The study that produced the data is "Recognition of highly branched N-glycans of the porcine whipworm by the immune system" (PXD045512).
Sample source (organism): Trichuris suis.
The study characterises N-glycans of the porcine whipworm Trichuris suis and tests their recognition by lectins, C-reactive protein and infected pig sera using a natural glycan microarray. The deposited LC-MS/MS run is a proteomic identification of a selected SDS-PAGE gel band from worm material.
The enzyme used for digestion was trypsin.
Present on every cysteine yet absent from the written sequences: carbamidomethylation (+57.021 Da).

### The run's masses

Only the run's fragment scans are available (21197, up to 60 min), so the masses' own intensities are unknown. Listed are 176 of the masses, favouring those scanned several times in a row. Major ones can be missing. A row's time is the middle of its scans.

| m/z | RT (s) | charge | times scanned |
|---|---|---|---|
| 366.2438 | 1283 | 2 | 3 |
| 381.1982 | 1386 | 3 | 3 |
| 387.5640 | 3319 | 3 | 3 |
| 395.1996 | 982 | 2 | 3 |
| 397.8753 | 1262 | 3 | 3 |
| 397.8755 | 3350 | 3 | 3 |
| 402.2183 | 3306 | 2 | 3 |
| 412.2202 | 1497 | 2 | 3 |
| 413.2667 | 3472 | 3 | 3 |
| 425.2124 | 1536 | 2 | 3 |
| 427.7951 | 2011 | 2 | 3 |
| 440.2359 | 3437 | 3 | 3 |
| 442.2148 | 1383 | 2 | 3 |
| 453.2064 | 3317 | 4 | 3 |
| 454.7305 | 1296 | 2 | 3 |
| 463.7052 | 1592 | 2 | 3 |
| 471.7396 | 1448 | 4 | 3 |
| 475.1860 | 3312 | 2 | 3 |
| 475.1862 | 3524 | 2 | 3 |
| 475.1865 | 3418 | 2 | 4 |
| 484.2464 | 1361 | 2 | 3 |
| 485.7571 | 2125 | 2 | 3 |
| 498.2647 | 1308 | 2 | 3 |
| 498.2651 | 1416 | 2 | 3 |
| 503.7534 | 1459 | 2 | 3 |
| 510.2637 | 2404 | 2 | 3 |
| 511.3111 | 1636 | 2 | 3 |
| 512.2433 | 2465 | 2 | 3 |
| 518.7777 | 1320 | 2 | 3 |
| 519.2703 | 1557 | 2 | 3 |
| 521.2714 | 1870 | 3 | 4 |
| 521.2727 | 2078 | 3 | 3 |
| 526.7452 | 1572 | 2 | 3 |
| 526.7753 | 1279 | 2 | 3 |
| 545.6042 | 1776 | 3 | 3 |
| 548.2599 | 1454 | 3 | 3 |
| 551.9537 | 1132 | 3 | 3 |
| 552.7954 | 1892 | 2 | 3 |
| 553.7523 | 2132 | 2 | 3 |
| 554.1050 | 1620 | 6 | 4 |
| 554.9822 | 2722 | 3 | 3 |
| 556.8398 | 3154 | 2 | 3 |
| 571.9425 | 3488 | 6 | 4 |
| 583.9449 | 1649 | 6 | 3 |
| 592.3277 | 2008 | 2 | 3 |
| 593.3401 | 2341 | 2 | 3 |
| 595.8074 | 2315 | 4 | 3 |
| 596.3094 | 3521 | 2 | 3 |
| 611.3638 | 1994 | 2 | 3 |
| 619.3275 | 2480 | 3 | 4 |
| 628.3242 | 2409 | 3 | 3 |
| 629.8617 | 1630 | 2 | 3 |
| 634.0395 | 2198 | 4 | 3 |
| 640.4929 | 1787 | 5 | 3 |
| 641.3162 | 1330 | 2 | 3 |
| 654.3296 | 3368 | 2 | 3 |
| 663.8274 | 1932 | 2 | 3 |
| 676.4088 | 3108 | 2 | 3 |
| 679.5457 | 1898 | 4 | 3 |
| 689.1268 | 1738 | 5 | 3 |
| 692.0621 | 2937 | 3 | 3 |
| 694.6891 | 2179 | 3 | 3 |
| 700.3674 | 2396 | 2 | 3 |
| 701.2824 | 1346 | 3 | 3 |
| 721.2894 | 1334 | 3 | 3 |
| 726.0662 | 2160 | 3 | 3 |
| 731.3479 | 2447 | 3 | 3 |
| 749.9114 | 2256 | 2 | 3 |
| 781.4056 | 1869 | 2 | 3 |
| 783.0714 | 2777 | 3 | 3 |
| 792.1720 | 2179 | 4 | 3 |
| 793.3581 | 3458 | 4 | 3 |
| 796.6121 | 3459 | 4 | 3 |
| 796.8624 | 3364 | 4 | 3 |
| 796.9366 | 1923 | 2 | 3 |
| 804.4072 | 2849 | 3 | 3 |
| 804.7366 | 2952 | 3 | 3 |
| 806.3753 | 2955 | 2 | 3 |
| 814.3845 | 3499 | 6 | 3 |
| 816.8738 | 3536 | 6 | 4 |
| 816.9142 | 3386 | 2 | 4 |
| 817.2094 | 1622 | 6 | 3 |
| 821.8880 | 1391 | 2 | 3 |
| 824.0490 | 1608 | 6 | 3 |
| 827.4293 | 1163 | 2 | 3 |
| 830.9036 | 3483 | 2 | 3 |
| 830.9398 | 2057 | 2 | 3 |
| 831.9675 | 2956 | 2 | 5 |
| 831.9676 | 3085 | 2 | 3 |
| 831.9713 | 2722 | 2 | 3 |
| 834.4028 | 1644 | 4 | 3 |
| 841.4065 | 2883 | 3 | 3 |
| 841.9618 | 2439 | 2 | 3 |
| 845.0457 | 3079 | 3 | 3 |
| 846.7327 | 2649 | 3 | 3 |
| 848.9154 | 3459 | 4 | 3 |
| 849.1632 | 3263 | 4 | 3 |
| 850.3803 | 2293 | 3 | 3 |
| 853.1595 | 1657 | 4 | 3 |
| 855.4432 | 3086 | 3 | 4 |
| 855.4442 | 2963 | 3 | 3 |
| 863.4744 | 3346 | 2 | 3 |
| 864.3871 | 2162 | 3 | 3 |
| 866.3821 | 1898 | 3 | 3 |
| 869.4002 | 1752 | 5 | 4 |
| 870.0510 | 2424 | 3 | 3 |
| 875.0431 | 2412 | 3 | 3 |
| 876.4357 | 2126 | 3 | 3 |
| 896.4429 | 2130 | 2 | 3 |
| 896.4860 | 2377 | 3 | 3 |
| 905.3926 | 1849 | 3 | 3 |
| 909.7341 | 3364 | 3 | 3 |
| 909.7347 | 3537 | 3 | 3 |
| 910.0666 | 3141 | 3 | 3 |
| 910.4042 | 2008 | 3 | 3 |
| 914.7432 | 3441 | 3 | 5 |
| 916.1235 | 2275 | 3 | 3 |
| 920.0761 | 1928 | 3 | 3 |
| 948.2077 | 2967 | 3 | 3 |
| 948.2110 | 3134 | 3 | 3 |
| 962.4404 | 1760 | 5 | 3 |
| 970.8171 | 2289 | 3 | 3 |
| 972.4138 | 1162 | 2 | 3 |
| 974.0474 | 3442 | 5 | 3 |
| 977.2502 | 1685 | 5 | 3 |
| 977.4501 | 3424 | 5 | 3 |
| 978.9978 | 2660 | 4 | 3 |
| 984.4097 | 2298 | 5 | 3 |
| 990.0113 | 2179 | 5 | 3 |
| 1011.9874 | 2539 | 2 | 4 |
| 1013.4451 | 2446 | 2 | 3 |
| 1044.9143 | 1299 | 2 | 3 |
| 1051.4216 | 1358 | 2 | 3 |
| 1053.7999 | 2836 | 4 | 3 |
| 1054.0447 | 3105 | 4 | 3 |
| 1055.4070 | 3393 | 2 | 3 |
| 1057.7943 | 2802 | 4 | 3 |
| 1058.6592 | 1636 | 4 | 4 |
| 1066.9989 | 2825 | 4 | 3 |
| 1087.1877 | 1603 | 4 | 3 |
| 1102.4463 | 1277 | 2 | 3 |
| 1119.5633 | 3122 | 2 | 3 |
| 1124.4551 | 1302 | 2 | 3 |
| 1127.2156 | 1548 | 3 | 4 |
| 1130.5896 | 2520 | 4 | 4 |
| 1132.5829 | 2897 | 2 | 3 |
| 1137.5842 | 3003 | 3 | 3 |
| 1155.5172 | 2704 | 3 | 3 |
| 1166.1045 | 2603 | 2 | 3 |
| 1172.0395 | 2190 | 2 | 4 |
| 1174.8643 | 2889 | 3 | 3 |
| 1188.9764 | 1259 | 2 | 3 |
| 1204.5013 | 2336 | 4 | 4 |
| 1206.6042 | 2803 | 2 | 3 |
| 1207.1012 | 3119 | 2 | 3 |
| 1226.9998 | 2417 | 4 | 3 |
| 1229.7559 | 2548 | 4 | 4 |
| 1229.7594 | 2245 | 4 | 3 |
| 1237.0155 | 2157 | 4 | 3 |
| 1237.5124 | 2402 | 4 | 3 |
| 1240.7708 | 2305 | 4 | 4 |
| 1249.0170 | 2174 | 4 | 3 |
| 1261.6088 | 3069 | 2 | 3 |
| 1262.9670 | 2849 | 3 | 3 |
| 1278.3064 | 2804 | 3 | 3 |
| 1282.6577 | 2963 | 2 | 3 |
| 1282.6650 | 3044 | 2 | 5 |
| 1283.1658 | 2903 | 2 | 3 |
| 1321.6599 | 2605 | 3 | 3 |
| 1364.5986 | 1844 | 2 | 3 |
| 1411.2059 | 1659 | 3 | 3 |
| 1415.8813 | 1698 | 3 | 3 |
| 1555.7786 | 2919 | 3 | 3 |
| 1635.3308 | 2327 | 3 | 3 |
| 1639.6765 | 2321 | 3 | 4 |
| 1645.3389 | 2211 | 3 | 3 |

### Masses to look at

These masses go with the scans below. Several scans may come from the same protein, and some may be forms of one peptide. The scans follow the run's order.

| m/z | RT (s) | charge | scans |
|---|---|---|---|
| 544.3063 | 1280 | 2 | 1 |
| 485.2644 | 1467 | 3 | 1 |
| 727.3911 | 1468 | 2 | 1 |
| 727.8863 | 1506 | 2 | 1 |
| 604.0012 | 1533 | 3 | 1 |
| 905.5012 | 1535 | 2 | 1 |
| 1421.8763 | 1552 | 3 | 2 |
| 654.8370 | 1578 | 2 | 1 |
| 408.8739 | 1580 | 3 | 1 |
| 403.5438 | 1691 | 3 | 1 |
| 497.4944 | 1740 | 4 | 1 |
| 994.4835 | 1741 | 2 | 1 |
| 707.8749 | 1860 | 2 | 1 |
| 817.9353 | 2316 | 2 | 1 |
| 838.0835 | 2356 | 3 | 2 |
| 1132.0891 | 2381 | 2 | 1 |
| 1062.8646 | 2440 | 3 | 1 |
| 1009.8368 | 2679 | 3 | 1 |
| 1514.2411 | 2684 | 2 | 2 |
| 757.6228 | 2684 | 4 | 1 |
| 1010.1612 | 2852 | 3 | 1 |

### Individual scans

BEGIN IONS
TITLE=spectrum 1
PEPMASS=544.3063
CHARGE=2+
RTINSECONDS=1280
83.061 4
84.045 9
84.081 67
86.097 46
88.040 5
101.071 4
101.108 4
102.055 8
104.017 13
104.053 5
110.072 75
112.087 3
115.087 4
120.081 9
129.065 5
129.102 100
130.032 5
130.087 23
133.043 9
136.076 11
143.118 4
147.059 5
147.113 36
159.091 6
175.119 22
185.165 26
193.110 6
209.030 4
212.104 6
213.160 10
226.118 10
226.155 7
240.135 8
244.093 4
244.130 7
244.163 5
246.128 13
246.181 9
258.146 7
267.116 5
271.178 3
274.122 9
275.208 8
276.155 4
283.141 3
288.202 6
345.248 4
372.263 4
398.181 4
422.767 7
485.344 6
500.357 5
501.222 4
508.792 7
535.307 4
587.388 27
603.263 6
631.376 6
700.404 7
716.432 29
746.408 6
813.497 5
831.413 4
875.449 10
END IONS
Best match: AGDKESVIIR
Confidence: fairly confident
Annotation: 84.045: imm(E-H2O), 84.081: imm(K-NH3), 86.097: imm(L/I), 88.040: imm(D), 101.071: a2, 101.108: imm(K), 102.055: imm(E), 112.087: imm(R-NH3), 129.065: b2, 175.119: y1, 244.093: b3, 271.178: y2-NH3, 288.202: y2, 422.767: y7^2+, 500.357: y4, 508.792: y9^2+, 535.307: parent-H2O^2+, 587.388: y5, 716.432: y6

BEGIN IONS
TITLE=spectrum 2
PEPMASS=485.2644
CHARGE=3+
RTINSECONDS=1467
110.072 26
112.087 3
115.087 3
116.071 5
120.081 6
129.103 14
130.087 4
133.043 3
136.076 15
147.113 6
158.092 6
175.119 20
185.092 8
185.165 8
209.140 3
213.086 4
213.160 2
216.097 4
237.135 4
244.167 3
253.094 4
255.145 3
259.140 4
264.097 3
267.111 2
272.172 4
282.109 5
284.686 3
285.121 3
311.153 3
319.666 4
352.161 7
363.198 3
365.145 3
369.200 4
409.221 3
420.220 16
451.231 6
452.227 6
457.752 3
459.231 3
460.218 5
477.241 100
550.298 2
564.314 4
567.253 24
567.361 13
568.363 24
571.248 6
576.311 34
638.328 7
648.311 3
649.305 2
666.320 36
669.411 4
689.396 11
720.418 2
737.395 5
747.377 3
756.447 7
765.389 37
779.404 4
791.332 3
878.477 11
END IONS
Best match: SQVHDVVLVGGSTR
Confidence: confident
Annotation: 110.072: imm(H), 112.087: imm(R-NH3), 158.092: y1-NH3, 175.119: y1, 185.165: internal-VL-CO, 209.140: internal-VH-CO, 213.160: internal-VL, 216.097: b2, 237.135: internal-VH, 253.094: internal-HD, 259.140: y2-NH3, 352.161: internal-VHD, 363.198: y3, 420.220: y4, 451.231: internal-VHDV, 452.227: b4, 459.231: y5-H2O, 460.218: y5-NH3, 477.241: y5, 567.253: b5, 576.311: y6, 638.328: a6, 648.311: b6-H2O, 666.320: b6, 689.396: y7, 737.395: a7, 747.377: b7-H2O, 765.389: b7, 878.477: b8

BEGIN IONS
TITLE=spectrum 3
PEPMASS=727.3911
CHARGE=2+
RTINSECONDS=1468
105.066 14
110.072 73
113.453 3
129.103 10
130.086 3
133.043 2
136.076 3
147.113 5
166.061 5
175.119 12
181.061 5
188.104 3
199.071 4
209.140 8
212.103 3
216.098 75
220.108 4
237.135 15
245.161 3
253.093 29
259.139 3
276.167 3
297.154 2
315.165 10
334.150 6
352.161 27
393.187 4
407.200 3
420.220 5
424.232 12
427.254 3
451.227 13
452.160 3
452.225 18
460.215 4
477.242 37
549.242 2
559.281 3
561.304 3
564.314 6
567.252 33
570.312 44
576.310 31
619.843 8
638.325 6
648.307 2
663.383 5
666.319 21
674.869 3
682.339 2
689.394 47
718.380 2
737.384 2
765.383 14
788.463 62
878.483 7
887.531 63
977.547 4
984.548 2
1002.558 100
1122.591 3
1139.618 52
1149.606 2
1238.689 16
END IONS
Same neutral mass as scan 2, in a different charge state and at about the same time. Shared peaks include that scan's b5, b6, b7, y1, y4, y5, y6 and y7.
Best match: SQVHDVVLVGGSTR
Confidence: confident
Annotation: 110.072: imm(H), 175.119: y1, 188.104: a2, 199.071: b2-NH3, 209.140: internal-VH-CO, 216.098: b2, 237.135: internal-VH, 253.093: internal-HD, 259.139: y2-NH3, 276.167: y2, 297.154: b3-H2O, 315.165: b3, 352.161: internal-VHD, 420.220: y4, 424.232: a4, 427.254: internal-DVVL, 451.227: internal-VHDV, 452.225: b4, 460.215: y5-NH3, 477.242: y5, 549.242: b5-H2O, 559.281: y6-NH3, 561.304: y11-H2O^2+, 567.252: b5, 570.312: y11^2+, 576.310: y6, 619.843: y12^2+, 638.325: a6, 648.307: b6-H2O, 666.319: b6, 674.869: y13-H2O^2+, 689.394: y7, 718.380: parent-H2O^2+, 765.383: b7, 788.463: y8, 887.531: y9, 977.547: b9, 984.548: y10-H2O, 1002.558: y10, 1122.591: y11-NH3, 1139.618: y11, 1238.689: y12

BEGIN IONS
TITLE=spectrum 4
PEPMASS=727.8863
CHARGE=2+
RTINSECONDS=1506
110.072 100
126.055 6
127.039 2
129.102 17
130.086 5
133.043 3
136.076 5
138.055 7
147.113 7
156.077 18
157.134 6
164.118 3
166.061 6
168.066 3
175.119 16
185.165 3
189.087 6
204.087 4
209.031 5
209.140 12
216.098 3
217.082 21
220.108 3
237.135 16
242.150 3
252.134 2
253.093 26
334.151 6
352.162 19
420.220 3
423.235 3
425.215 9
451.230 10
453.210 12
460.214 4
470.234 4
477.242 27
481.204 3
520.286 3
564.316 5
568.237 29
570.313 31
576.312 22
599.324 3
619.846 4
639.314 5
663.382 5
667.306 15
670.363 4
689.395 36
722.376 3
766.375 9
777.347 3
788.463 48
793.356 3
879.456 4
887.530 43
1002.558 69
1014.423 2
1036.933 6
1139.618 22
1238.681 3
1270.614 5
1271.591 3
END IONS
Against scan 2, the neutral mass is about 0.99 Da heavier. The peaks in common include scan 2's y1, y4, y5, y6 and y7. Shifted by that mass: scan 2's b2 to 217.082, b4 to 453.210, b5 to 568.237, b6 to 667.306, b7 to 766.375.
Best match: SQ[Deamidated]VHDVVLVGGSTR
Confidence: confident
Annotation: 110.072: imm(H), 175.119: y1, 189.087: a2, 209.140: internal-VH-CO, 217.082: b2, 237.135: internal-VH, 253.093: internal-HD, 352.162: internal-VHD, 420.220: y4, 425.215: a4, 451.230: internal-VHDV, 453.210: b4, 460.214: y5-NH3, 477.242: y5, 481.204: internal-Q[Deamidated]VHD, 568.237: b5, 570.313: y11^2+, 576.312: y6, 619.846: y12^2+, 639.314: a6, 667.306: b6, 689.395: y7, 766.375: b7, 788.463: y8, 879.456: b8, 887.530: y9, 1002.558: y10, 1139.618: y11, 1238.681: y12

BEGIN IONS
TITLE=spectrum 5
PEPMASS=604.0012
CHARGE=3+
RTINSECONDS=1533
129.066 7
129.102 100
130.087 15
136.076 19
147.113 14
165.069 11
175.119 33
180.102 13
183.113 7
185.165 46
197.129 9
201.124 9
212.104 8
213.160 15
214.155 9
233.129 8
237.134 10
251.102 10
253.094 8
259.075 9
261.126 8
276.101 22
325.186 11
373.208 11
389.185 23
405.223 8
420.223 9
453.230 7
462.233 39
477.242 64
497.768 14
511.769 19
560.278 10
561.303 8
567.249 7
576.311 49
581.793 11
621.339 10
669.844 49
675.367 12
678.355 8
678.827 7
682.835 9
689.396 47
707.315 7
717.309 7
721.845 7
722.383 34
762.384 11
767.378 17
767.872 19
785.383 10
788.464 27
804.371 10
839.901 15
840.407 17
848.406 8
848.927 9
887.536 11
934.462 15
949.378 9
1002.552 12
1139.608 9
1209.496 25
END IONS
Relative to scan 2, this peptide measures about 356.21 Da heavier. The peaks in common include scan 2's y1, y4, y5, y6 and y7.
Best match: LDKSQVHDVVLVGGSTR
Confidence: confident
Annotation: 175.119: y1, 201.124: a2, 420.223: y4, 453.230: b8-H2O^2+, 462.233: b8^2+, 477.242: y5, 511.769: b9^2+, 561.303: b10^2+, 576.311: y6, 675.367: y13-NH3^2+, 689.396: y7, 788.464: y8, 887.536: y9, 1002.552: y10

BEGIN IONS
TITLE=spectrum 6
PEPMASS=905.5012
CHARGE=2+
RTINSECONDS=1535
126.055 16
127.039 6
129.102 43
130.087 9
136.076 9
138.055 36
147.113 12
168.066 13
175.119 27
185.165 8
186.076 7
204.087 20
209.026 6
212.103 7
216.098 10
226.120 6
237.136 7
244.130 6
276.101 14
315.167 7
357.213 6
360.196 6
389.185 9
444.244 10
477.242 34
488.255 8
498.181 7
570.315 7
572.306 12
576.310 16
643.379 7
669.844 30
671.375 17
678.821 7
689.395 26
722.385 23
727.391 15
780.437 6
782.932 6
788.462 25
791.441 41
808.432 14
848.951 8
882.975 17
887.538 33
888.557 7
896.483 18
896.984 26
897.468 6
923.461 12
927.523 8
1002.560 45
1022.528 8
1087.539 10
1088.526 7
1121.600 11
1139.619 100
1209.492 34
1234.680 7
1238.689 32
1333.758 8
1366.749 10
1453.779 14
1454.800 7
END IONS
Same neutral mass as scan 5, in a different charge state and at about the same time. Shared peaks include that scan's y1, y5, y6, y7, y8, y9 and y10.
Best match: LDKSQVHDVVLVGGSTR
Confidence: fairly confident
Annotation: 175.119: y1, 216.098: internal-SQ, 237.136: internal-VH, 244.130: internal-DK, 315.167: internal-SQV, 357.213: b3, 444.244: b4, 477.242: y5, 570.315: y11^2+, 572.306: b5, 576.310: y6, 643.379: a6, 671.375: b6, 689.395: y7, 727.391: y14^2+, 780.437: a7, 782.932: y15-NH3^2+, 788.462: y8, 791.441: y15^2+, 808.432: b7, 848.951: y16^2+, 887.538: y9, 896.483: parent-H2O^2+, 896.984: parent-NH3^2+, 923.461: b8, 1002.560: y10, 1022.528: b9, 1121.600: b10, 1139.619: y11, 1234.680: b11, 1238.689: y12, 1333.758: b12, 1366.749: y13, 1453.779: y14

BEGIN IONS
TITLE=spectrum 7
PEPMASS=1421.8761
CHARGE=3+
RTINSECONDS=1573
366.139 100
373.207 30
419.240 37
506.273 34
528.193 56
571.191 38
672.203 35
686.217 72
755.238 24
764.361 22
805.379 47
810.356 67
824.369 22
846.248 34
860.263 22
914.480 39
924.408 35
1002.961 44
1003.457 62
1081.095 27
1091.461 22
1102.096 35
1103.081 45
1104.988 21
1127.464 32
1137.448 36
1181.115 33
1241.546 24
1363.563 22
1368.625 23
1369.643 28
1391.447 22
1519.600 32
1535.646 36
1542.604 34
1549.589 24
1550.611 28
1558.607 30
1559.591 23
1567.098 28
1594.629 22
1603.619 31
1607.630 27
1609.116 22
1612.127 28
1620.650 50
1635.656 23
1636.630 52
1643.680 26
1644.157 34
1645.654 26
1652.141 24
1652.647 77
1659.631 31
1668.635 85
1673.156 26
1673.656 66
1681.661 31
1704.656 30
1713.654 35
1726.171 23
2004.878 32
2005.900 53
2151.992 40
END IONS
Best match: unidentified

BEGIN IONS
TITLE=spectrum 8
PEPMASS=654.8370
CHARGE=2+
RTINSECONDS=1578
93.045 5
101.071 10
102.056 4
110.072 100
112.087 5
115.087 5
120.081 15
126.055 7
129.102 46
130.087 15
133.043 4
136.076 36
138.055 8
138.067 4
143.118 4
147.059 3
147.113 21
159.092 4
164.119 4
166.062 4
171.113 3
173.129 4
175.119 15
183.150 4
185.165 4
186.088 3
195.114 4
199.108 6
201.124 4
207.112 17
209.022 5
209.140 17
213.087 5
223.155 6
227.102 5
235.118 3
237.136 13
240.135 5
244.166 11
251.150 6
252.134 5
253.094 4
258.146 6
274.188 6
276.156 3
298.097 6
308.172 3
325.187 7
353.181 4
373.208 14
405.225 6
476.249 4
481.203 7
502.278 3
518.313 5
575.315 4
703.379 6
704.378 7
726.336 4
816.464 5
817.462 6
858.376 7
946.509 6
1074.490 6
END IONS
Best match: FSQEIQVTEAR isolated at M+1
Confidence: leaning
Annotation: 101.071: imm(Q), 102.056: imm(E), 112.087: imm(R-NH3), 120.081: imm(F), 175.119: y1, 207.112: a2, 476.249: y4, 575.315: y5, 703.379: y6, 704.378: y6 M+1, 816.464: y7, 817.462: y7 M+1

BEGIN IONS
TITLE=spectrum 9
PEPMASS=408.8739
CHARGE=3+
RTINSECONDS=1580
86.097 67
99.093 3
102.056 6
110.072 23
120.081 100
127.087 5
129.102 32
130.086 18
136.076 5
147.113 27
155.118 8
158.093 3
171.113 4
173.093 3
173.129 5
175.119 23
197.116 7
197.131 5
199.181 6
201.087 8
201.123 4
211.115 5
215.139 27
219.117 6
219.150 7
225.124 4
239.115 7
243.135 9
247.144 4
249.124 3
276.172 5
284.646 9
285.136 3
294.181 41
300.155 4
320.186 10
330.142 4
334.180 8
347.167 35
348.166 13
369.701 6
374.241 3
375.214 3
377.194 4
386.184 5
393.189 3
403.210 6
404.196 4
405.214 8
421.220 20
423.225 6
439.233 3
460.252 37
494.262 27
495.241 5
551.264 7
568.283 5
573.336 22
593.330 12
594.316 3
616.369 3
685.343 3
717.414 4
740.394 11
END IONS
Best match: M[Oxidation]VTHFVAEFK
Confidence: confident
Annotation: 102.056: imm(E), 110.072: imm(H), 120.081: imm(F), 129.102: y1-H2O, 130.086: y1-NH3, 147.113: y1, 219.117: a2, 276.172: y2-H2O, 294.181: y2, 300.155: internal-VAE, 386.184: internal-THF, 405.214: y3-H2O, 421.220: b4-CH4SO, 423.225: y3, 439.233: y7^2+, 494.262: y4, 593.330: y5, 740.394: y6

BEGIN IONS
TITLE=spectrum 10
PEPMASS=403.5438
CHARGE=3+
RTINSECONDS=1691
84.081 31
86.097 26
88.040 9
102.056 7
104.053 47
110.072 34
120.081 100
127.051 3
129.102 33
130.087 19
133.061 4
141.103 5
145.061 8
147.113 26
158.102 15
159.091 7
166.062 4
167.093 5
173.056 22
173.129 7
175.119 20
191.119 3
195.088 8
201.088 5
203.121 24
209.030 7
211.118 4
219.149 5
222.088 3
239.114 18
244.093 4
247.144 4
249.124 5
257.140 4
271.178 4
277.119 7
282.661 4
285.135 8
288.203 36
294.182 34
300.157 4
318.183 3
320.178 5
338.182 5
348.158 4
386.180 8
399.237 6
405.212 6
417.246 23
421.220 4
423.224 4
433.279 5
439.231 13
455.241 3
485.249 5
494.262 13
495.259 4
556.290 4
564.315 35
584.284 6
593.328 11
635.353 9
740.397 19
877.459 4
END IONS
Relative to scan 9, the neutral mass is about 15.99 Da lighter. Shared peaks include that scan's y1, y2, y3, y4, y5, y6 and y7^2+.
Best match: MVTHFVAEFK
Confidence: confident
Annotation: 84.081: imm(K-NH3), 102.056: imm(E), 104.053: imm(M), 110.072: imm(H), 120.081: imm(F), 129.102: y1-H2O, 130.087: y1-NH3, 147.113: y1, 201.088: internal-AE, 203.121: a2, 211.118: internal-TH-CO, 219.149: internal-FV-CO, 239.114: internal-TH, 247.144: internal-FV, 249.124: internal-EF-CO, 257.140: internal-HF-CO, 277.119: internal-EF, 285.135: internal-HF, 294.182: y2, 300.157: internal-VAE, 318.183: internal-FVA, 338.182: internal-VTH, 348.158: internal-AEF, 386.180: internal-THF, 405.212: y3-H2O, 423.224: y3, 439.231: y7^2+, 455.241: internal-HFVA, 485.249: internal-VTHF, 494.262: y4, 593.328: y5, 740.397: y6, 877.459: y7

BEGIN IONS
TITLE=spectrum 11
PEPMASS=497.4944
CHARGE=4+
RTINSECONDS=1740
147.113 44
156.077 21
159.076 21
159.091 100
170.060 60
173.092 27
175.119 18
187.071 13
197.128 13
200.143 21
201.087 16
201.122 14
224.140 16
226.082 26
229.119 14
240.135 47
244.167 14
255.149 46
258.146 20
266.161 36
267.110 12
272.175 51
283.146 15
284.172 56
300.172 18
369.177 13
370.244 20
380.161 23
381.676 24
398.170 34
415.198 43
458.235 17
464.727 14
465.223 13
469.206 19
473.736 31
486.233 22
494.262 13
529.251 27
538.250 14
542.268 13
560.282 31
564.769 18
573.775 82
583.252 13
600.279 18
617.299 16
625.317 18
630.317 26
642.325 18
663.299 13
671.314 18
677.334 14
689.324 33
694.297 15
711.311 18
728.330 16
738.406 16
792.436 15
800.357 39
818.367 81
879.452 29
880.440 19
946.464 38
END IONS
Best match: WLDANQLAEKEEFEHK
Confidence: confident
Annotation: 147.113: y1, 159.076: internal-DA-CO, 159.091: imm(W), 173.092: internal-AE-CO, 187.071: internal-DA, 201.087: internal-AE, 201.122: internal-LD-CO, 229.119: internal-LD, 240.135: internal-EK-H2O, 258.146: internal-EK, 266.161: y2-H2O, 267.110: internal-EH, 272.175: a2, 284.172: y2, 300.172: b2, 415.198: b3, 464.727: y7-H2O^2+, 465.223: y7-NH3^2+, 473.736: y7^2+, 486.233: b4, 529.251: y8-H2O^2+, 542.268: y4-H2O, 560.282: y4, 564.769: y9-H2O^2+, 573.775: y9^2+, 583.252: b5-NH3, 600.279: b5, 630.317: y10^2+, 671.314: y5-H2O, 689.324: y5, 711.311: b6-NH3, 728.330: b6, 800.357: y6-H2O, 818.367: y6, 946.464: y7

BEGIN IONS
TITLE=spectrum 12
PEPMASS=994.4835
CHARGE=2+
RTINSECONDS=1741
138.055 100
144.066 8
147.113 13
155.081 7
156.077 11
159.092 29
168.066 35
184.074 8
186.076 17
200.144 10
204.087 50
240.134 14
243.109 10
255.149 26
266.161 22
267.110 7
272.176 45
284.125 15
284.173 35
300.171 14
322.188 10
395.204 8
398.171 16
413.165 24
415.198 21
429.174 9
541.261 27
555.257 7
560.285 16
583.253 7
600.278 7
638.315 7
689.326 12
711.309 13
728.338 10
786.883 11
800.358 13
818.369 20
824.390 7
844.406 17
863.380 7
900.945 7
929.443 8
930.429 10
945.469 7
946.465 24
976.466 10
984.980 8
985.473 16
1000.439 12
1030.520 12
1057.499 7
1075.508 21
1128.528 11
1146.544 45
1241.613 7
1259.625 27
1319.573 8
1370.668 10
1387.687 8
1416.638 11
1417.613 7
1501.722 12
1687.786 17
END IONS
Best match: WLDANQLAEKEEFEHK isolated at M+1
Confidence: confident
Annotation: 147.113: y1, 159.092: imm(W), 243.109: internal-NQ, 266.161: y2-H2O, 267.110: internal-EH, 272.176: a2, 284.173: y2, 300.171: b2, 395.204: y3-H2O, 415.198: b3, 429.174: internal-DANQ, 560.285: y4, 583.253: b5-NH3, 600.278: b5, 689.326: y5, 711.309: b6-NH3, 728.338: b6, 786.883: y13^2+, 800.358: y6-H2O, 818.369: y6, 824.390: b7-NH3, 844.406: y14^2+, 900.945: y15^2+, 929.443: y7-NH3, 946.465: y7, 984.980: parent-H2O^2+, 985.473: parent-NH3^2+, 1057.499: y8-H2O, 1075.508: y8, 1128.528: y9-H2O, 1146.544: y9, 1241.613: y10-H2O, 1259.625: y10, 1370.668: y11-NH3, 1387.687: y11, 1501.722: y12, 1687.786: y14

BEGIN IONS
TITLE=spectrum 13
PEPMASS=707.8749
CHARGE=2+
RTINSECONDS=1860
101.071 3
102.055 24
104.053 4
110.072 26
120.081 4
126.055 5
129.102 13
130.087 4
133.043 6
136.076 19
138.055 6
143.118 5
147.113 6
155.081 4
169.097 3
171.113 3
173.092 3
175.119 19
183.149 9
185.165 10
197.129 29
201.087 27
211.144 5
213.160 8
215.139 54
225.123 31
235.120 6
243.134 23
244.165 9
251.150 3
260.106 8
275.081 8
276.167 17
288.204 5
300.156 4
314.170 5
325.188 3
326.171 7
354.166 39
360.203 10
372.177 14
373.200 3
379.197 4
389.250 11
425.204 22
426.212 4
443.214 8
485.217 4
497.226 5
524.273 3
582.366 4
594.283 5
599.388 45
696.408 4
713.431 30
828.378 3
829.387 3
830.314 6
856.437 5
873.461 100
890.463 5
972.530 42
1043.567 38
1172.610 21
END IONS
Best match: ELEAVCNPIITR
Confidence: confident
Annotation: 102.055: a1, 133.043: imm(C(cam)), 143.118: internal-AV-CO, 171.113: internal-AV, 173.092: internal-EA-CO, 175.119: y1, 183.149: internal-PI-CO, 201.087: internal-EA, 211.144: internal-PI, 215.139: a2, 225.123: b2-H2O, 243.134: b2, 260.106: internal-VC, 275.081: internal-CN, 276.167: y2, 300.156: internal-EAV, 314.170: internal-LEA, 325.188: internal-NPI, 354.166: b3-H2O, 372.177: b3, 389.250: y3, 425.204: b4-H2O, 443.214: b4, 485.217: internal-CNPI, 524.273: b5-H2O, 582.366: y5-NH3, 599.388: y5, 696.408: y6-NH3, 713.431: y6, 856.437: y7-NH3, 873.461: y7, 972.530: y8, 1043.567: y9, 1172.610: y10

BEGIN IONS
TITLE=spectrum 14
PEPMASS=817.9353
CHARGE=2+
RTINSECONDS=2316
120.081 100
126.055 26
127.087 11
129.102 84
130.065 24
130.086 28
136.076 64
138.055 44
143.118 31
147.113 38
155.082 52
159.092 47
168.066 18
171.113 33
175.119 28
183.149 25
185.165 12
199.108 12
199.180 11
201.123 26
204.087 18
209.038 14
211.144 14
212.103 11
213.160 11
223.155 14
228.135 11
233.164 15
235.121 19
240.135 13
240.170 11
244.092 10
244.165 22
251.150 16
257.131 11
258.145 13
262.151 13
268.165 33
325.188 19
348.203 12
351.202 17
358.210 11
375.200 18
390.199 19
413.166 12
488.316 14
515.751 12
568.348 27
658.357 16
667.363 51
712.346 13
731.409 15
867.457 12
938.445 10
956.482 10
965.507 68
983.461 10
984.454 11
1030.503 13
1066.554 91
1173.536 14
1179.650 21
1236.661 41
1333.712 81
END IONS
Best match: GLMPGLTFSNELISR
Confidence: confident
Annotation: 120.081: imm(F), 143.118: a2, 171.113: b2, 175.119: y1, 262.151: y2, 268.165: internal-PGL, 358.210: y3-NH3, 488.316: y4, 658.357: y12-H2O^2+, 667.363: y12^2+, 731.409: y6, 965.507: y8, 1066.554: y9, 1236.661: y11, 1333.712: y12

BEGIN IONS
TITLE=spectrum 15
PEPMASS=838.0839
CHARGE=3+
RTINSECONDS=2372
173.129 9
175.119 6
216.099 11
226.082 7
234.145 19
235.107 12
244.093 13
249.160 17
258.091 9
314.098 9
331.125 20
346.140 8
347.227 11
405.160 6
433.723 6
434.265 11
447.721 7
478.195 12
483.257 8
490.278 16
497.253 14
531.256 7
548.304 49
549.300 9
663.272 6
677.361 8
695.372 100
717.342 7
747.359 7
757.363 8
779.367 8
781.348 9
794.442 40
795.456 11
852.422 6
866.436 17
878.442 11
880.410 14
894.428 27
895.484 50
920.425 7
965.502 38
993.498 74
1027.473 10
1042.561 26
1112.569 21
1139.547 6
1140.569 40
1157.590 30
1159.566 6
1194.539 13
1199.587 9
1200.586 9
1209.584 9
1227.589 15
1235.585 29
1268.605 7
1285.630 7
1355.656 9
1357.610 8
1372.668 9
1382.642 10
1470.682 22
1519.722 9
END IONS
Best match: no confident match

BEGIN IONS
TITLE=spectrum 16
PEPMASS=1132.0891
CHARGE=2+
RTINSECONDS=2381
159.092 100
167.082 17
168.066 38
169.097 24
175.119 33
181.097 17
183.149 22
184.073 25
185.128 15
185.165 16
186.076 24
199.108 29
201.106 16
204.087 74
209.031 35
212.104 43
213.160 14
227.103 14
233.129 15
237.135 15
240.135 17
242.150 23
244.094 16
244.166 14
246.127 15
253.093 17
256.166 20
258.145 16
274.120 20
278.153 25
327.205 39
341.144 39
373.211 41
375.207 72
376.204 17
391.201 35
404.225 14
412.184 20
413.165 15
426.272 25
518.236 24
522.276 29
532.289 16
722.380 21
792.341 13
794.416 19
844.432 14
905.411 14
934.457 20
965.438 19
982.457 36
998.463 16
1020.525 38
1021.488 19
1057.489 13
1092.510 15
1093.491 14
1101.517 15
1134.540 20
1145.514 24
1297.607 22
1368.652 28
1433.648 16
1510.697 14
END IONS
Best match: ALAAVVELQAYNPEYVQAWK
Confidence: confident
Annotation: 159.092: imm(W), 185.128: b2, 242.150: internal-AAV, 256.166: b3, 327.205: b4, 341.144: internal-NPE, 391.201: internal-YVQ, 404.225: y3, 426.272: b5, 532.289: y4, 794.416: y6, 1020.525: y8, 1134.540: y9, 1297.607: y10, 1368.652: y11

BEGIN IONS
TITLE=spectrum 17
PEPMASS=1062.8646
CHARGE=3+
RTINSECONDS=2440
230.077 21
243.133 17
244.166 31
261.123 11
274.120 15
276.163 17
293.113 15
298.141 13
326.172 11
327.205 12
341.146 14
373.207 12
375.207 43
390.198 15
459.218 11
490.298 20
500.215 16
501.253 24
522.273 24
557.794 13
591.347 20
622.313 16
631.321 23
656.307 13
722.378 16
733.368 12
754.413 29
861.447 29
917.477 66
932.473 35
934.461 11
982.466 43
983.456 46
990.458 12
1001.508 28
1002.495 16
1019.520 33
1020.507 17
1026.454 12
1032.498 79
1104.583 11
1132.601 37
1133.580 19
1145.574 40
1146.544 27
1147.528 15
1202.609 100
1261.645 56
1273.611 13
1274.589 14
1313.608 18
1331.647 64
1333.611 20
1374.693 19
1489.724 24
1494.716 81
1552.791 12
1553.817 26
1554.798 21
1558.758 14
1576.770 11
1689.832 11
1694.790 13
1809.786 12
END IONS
Best match: RTLSSSTQASIEIDSLYEGIDYYTTITR isolated at M+3
Confidence: confident
Annotation: 243.133: internal-IE, 276.163: y2, 293.113: internal-YE, 490.298: y4, 501.253: b10-H2O^2+, 557.794: b11-H2O^2+, 591.347: y5, 622.313: b12-H2O^2+, 631.321: b12^2+, 754.413: y6, 861.447: b8, 917.477: y7, 932.473: b9, 982.466: b18-H2O^2+, 1001.508: b10-H2O, 1002.495: b10-NH3, 1019.520: b10, 1032.498: y8, 1132.601: b11, 1145.574: y9, 1202.609: y10, 1261.645: b12, 1331.647: y11, 1489.724: b14, 1494.716: y12, 1558.758: b15-H2O, 1576.770: b15, 1689.832: b16

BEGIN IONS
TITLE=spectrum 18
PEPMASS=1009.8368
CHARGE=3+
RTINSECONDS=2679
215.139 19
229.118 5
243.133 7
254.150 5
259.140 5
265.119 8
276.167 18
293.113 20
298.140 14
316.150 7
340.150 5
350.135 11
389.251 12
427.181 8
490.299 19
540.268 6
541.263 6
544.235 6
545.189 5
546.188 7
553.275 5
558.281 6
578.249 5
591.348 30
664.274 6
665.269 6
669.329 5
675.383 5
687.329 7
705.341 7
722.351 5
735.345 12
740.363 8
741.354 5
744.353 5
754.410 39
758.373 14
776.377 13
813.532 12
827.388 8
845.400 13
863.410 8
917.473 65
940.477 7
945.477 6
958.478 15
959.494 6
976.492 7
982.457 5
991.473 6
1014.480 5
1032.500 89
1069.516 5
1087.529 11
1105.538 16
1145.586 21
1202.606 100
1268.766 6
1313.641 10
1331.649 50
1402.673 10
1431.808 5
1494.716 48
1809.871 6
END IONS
Best match: TLSSSTQASIEIDSLYEGIDYYTTITR
Confidence: fairly confident
Annotation: 215.139: b2, 229.118: internal-ID, 243.133: internal-IE, 259.140: y2-NH3, 265.119: internal-YT, 276.167: y2, 293.113: internal-YE, 298.140: internal-IDS-H2O, 316.150: internal-IDS, 350.135: internal-YEG, 389.251: y3, 490.299: y4, 591.348: y5, 687.329: b7-H2O, 705.341: b7, 754.410: y6, 758.373: b8-H2O, 776.377: b8, 845.400: b9-H2O, 863.410: b9, 917.473: y7, 958.478: b10-H2O, 976.492: b10, 1032.500: y8, 1087.529: b11-H2O, 1105.538: b11, 1145.586: y9, 1202.606: y10, 1313.641: y11-H2O, 1331.649: y11, 1402.673: b14-H2O, 1494.716: y12, 1809.871: y15

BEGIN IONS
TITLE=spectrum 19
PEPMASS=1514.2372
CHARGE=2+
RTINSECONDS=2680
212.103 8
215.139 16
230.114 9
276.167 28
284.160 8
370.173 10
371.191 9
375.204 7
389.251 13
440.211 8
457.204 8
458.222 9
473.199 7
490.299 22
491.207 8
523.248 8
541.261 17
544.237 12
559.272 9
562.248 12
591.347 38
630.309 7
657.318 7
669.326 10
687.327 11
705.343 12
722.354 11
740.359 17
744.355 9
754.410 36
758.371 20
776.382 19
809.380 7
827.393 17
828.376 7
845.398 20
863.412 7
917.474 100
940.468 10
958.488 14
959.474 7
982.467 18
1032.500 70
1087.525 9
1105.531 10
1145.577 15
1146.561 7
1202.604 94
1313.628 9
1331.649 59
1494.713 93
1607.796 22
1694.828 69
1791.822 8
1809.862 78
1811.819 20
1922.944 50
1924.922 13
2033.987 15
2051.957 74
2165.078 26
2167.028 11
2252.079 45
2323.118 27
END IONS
The same neutral mass as scan 18, in a different charge state and at about the same time. Shared peaks include that scan's y6, y7, y8, y9, y10, y11, y12 and y15.
Best match: TLSSSTQASIEIDSLYEGIDYYTTITR
Confidence: confident
Annotation: 212.103: internal-TQ-H2O, 215.139: b2, 230.114: internal-TQ, 276.167: y2, 284.160: b3-H2O, 371.191: b4-H2O, 389.251: y3, 458.222: b5-H2O, 490.299: y4, 559.272: b6-H2O, 591.347: y5, 687.327: b7-H2O, 705.343: b7, 754.410: y6, 758.371: b8-H2O, 776.382: b8, 845.398: b9-H2O, 863.412: b9, 917.474: y7, 958.488: b10-H2O, 959.474: b10-NH3, 1032.500: y8, 1087.525: b11-H2O, 1105.531: b11, 1145.577: y9, 1202.604: y10, 1313.628: y11-H2O, 1331.649: y11, 1494.713: y12, 1607.796: y13, 1694.828: y14, 1809.862: y15, 1922.944: y16, 2033.987: y17-H2O, 2165.078: y18, 2323.118: y20

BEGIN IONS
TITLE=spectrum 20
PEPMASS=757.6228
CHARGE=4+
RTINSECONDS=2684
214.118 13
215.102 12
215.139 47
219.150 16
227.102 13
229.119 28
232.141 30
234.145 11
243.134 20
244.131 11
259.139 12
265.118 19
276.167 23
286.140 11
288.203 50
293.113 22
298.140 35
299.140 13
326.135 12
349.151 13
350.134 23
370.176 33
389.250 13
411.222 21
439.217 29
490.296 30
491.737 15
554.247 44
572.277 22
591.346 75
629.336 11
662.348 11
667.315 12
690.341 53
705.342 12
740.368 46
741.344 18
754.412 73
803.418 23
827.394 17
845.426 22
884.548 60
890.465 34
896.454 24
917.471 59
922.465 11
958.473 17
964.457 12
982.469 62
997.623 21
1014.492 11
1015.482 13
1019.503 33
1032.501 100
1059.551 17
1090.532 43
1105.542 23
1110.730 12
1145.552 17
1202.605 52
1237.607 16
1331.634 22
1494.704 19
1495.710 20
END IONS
The same neutral mass as scan 19, in a different charge state and at about the same time. The peaks in common include scan 19's y3, y4, y5, y6, y7, y8, y10 and y12.
Best match: TLSSSTQASIEIDSLYEGIDYYTTITR
Confidence: confident
Annotation: 215.139: b2, 259.139: y2-NH3, 276.167: y2, 286.140: internal-GID, 350.134: internal-YEG, 389.250: y3, 490.296: y4, 591.346: y5, 705.342: b7, 754.412: y6, 917.471: y7, 1014.492: y8-H2O, 1015.482: y8-NH3, 1032.501: y8, 1105.542: b11, 1202.605: y10, 1494.704: y12, 1495.710: y12 M+1

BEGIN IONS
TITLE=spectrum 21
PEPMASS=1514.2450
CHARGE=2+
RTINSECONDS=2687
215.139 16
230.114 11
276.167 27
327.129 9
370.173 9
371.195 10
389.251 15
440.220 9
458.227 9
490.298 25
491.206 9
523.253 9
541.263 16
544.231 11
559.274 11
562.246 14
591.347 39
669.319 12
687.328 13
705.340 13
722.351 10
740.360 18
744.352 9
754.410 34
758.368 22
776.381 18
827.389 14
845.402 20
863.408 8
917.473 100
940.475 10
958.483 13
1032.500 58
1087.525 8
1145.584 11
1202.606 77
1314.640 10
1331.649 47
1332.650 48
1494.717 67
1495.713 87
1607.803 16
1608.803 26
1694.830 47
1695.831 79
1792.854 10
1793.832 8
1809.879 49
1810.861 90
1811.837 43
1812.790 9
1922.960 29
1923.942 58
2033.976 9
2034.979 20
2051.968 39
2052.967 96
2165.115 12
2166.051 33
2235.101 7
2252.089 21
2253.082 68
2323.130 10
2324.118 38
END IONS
The same neutral mass as scan 18, in a different charge state and at about the same time. The peaks in common include that scan's y5, y6, y7, y8, y9, y10, y11 and y12.
Best match: TLSSSTQASIEIDSLYEGIDYYTTITR
Confidence: confident
Annotation: 215.139: b2, 230.114: internal-TQ, 276.167: y2, 371.195: b4-H2O, 389.251: y3, 458.227: b5-H2O, 490.298: y4, 559.274: b6-H2O, 591.347: y5, 687.328: b7-H2O, 705.340: b7, 754.410: y6, 758.368: b8-H2O, 776.381: b8, 845.402: b9-H2O, 863.408: b9, 917.473: y7, 958.483: b10-H2O, 1032.500: y8, 1087.525: b11-H2O, 1145.584: y9, 1202.606: y10, 1331.649: y11, 1332.650: y11 M+1, 1494.717: y12, 1495.713: y12 M+1, 1607.803: y13, 1608.803: y13 M+1, 1694.830: y14, 1695.831: y14 M+1, 2033.976: y17-H2O, 2034.979: y17-H2O M+1, 2051.968: y17, 2252.089: y19, 2323.130: y20

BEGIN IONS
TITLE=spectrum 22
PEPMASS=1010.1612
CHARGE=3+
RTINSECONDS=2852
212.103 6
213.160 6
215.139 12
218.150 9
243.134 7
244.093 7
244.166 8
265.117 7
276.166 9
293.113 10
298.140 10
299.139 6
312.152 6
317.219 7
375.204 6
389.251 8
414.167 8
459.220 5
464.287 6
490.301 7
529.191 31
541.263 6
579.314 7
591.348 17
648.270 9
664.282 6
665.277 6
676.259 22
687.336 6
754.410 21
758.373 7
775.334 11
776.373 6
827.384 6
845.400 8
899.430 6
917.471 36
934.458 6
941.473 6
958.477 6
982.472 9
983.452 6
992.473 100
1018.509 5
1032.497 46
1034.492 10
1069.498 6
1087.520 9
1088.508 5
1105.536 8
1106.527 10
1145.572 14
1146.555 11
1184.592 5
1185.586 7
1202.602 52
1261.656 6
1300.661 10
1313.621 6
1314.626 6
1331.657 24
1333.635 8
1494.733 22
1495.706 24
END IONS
Best match: TLSSSTQASIEIDSLYEGIDYYTTITR isolated at M+1
Confidence: confident
Annotation: 215.139: b2, 243.134: internal-IE, 265.117: internal-YT, 276.166: y2, 293.113: internal-YE, 389.251: y3, 490.301: y4, 591.348: y5, 687.336: b7-H2O, 754.410: y6, 758.373: b8-H2O, 776.373: b8, 845.400: b9-H2O, 917.471: y7, 958.477: b10-H2O, 1032.497: y8, 1087.520: b11-H2O, 1088.508: b11-NH3, 1105.536: b11, 1145.572: y9, 1184.592: y10-H2O, 1185.586: y10-NH3, 1202.602: y10, 1313.621: y11-H2O, 1314.626: y11-NH3, 1331.657: y11, 1333.635: b13, 1494.733: y12

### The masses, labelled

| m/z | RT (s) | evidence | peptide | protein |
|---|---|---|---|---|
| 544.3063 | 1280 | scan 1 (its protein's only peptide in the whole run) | AGDKESVIIR | Cytosolic fatty-acid binding proteins domain-containing protein (A0A085MCM0) (rests on one peptide) |
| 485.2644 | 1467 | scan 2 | SQVHDVVLVGGSTR | Chaperone protein DnaK (A0A085MFV2) |
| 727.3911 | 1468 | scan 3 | SQVHDVVLVGGSTR | Chaperone protein DnaK (A0A085MFV2) |
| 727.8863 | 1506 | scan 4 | SQ[Deamidated]VHDVVLVGGSTR | Chaperone protein DnaK (A0A085MFV2) |
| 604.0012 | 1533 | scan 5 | LDKSQVHDVVLVGGSTR | Chaperone protein DnaK (A0A085MFV2) |
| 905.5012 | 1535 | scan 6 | LDKSQVHDVVLVGGSTR | Chaperone protein DnaK (A0A085MFV2) |
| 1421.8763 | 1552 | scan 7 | unlabelled | - |
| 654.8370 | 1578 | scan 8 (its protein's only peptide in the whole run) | FSQEIQVTEAR isolated at M+1 (uncertain) | ribonucleoside-diphosphate reductase (A0A085M2P8), if the peptide is right (rests on one peptide) |
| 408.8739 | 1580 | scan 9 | M[Oxidation]VTHFVAEFK | Chaperone protein DnaK (A0A085MFV2) |
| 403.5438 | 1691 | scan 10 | MVTHFVAEFK | Chaperone protein DnaK (A0A085MFV2) |
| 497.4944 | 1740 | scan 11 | WLDANQLAEKEEFEHK | Chaperone protein DnaK (A0A085MFV2) |
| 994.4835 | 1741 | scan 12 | WLDANQLAEKEEFEHK isolated at M+1 | Chaperone protein DnaK (A0A085MFV2) |
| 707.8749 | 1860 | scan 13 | ELEAVCNPIITR | Chaperone protein DnaK (A0A085MFV2) |
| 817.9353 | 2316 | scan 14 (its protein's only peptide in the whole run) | GLMPGLTFSNELISR | ribonucleoside-diphosphate reductase (A0A085M2P8) (rests on one peptide) |
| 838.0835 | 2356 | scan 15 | unlabelled | - |
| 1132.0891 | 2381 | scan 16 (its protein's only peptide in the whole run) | ALAAVVELQAYNPEYVQAWK | Probable arginine--tRNA ligase, cytoplasmic (A0A085LRB1) (rests on one peptide) |
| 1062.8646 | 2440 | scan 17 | RTLSSSTQASIEIDSLYEGIDYYTTITR isolated at M+3 | Chaperone protein DnaK (A0A085MFV2) |
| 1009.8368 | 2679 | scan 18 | TLSSSTQASIEIDSLYEGIDYYTTITR | Chaperone protein DnaK (A0A085MFV2) |
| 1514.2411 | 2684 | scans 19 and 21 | TLSSSTQASIEIDSLYEGIDYYTTITR | Chaperone protein DnaK (A0A085MFV2) |
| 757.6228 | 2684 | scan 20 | TLSSSTQASIEIDSLYEGIDYYTTITR | Chaperone protein DnaK (A0A085MFV2) |
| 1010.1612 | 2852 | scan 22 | TLSSSTQASIEIDSLYEGIDYYTTITR isolated at M+1 | Chaperone protein DnaK (A0A085MFV2) |

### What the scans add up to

- Scans 2, 3, 4, 5, 6, 9, 10, 11, 12, 13, 17, 18, 19, 20, 21 and 22: 7 peptides of Chaperone protein DnaK (M513_02876, A0A085MFV2). These scans cover residues 236-245, 271-298, 325-341, 579-594 and 597-608 of its 652 residues.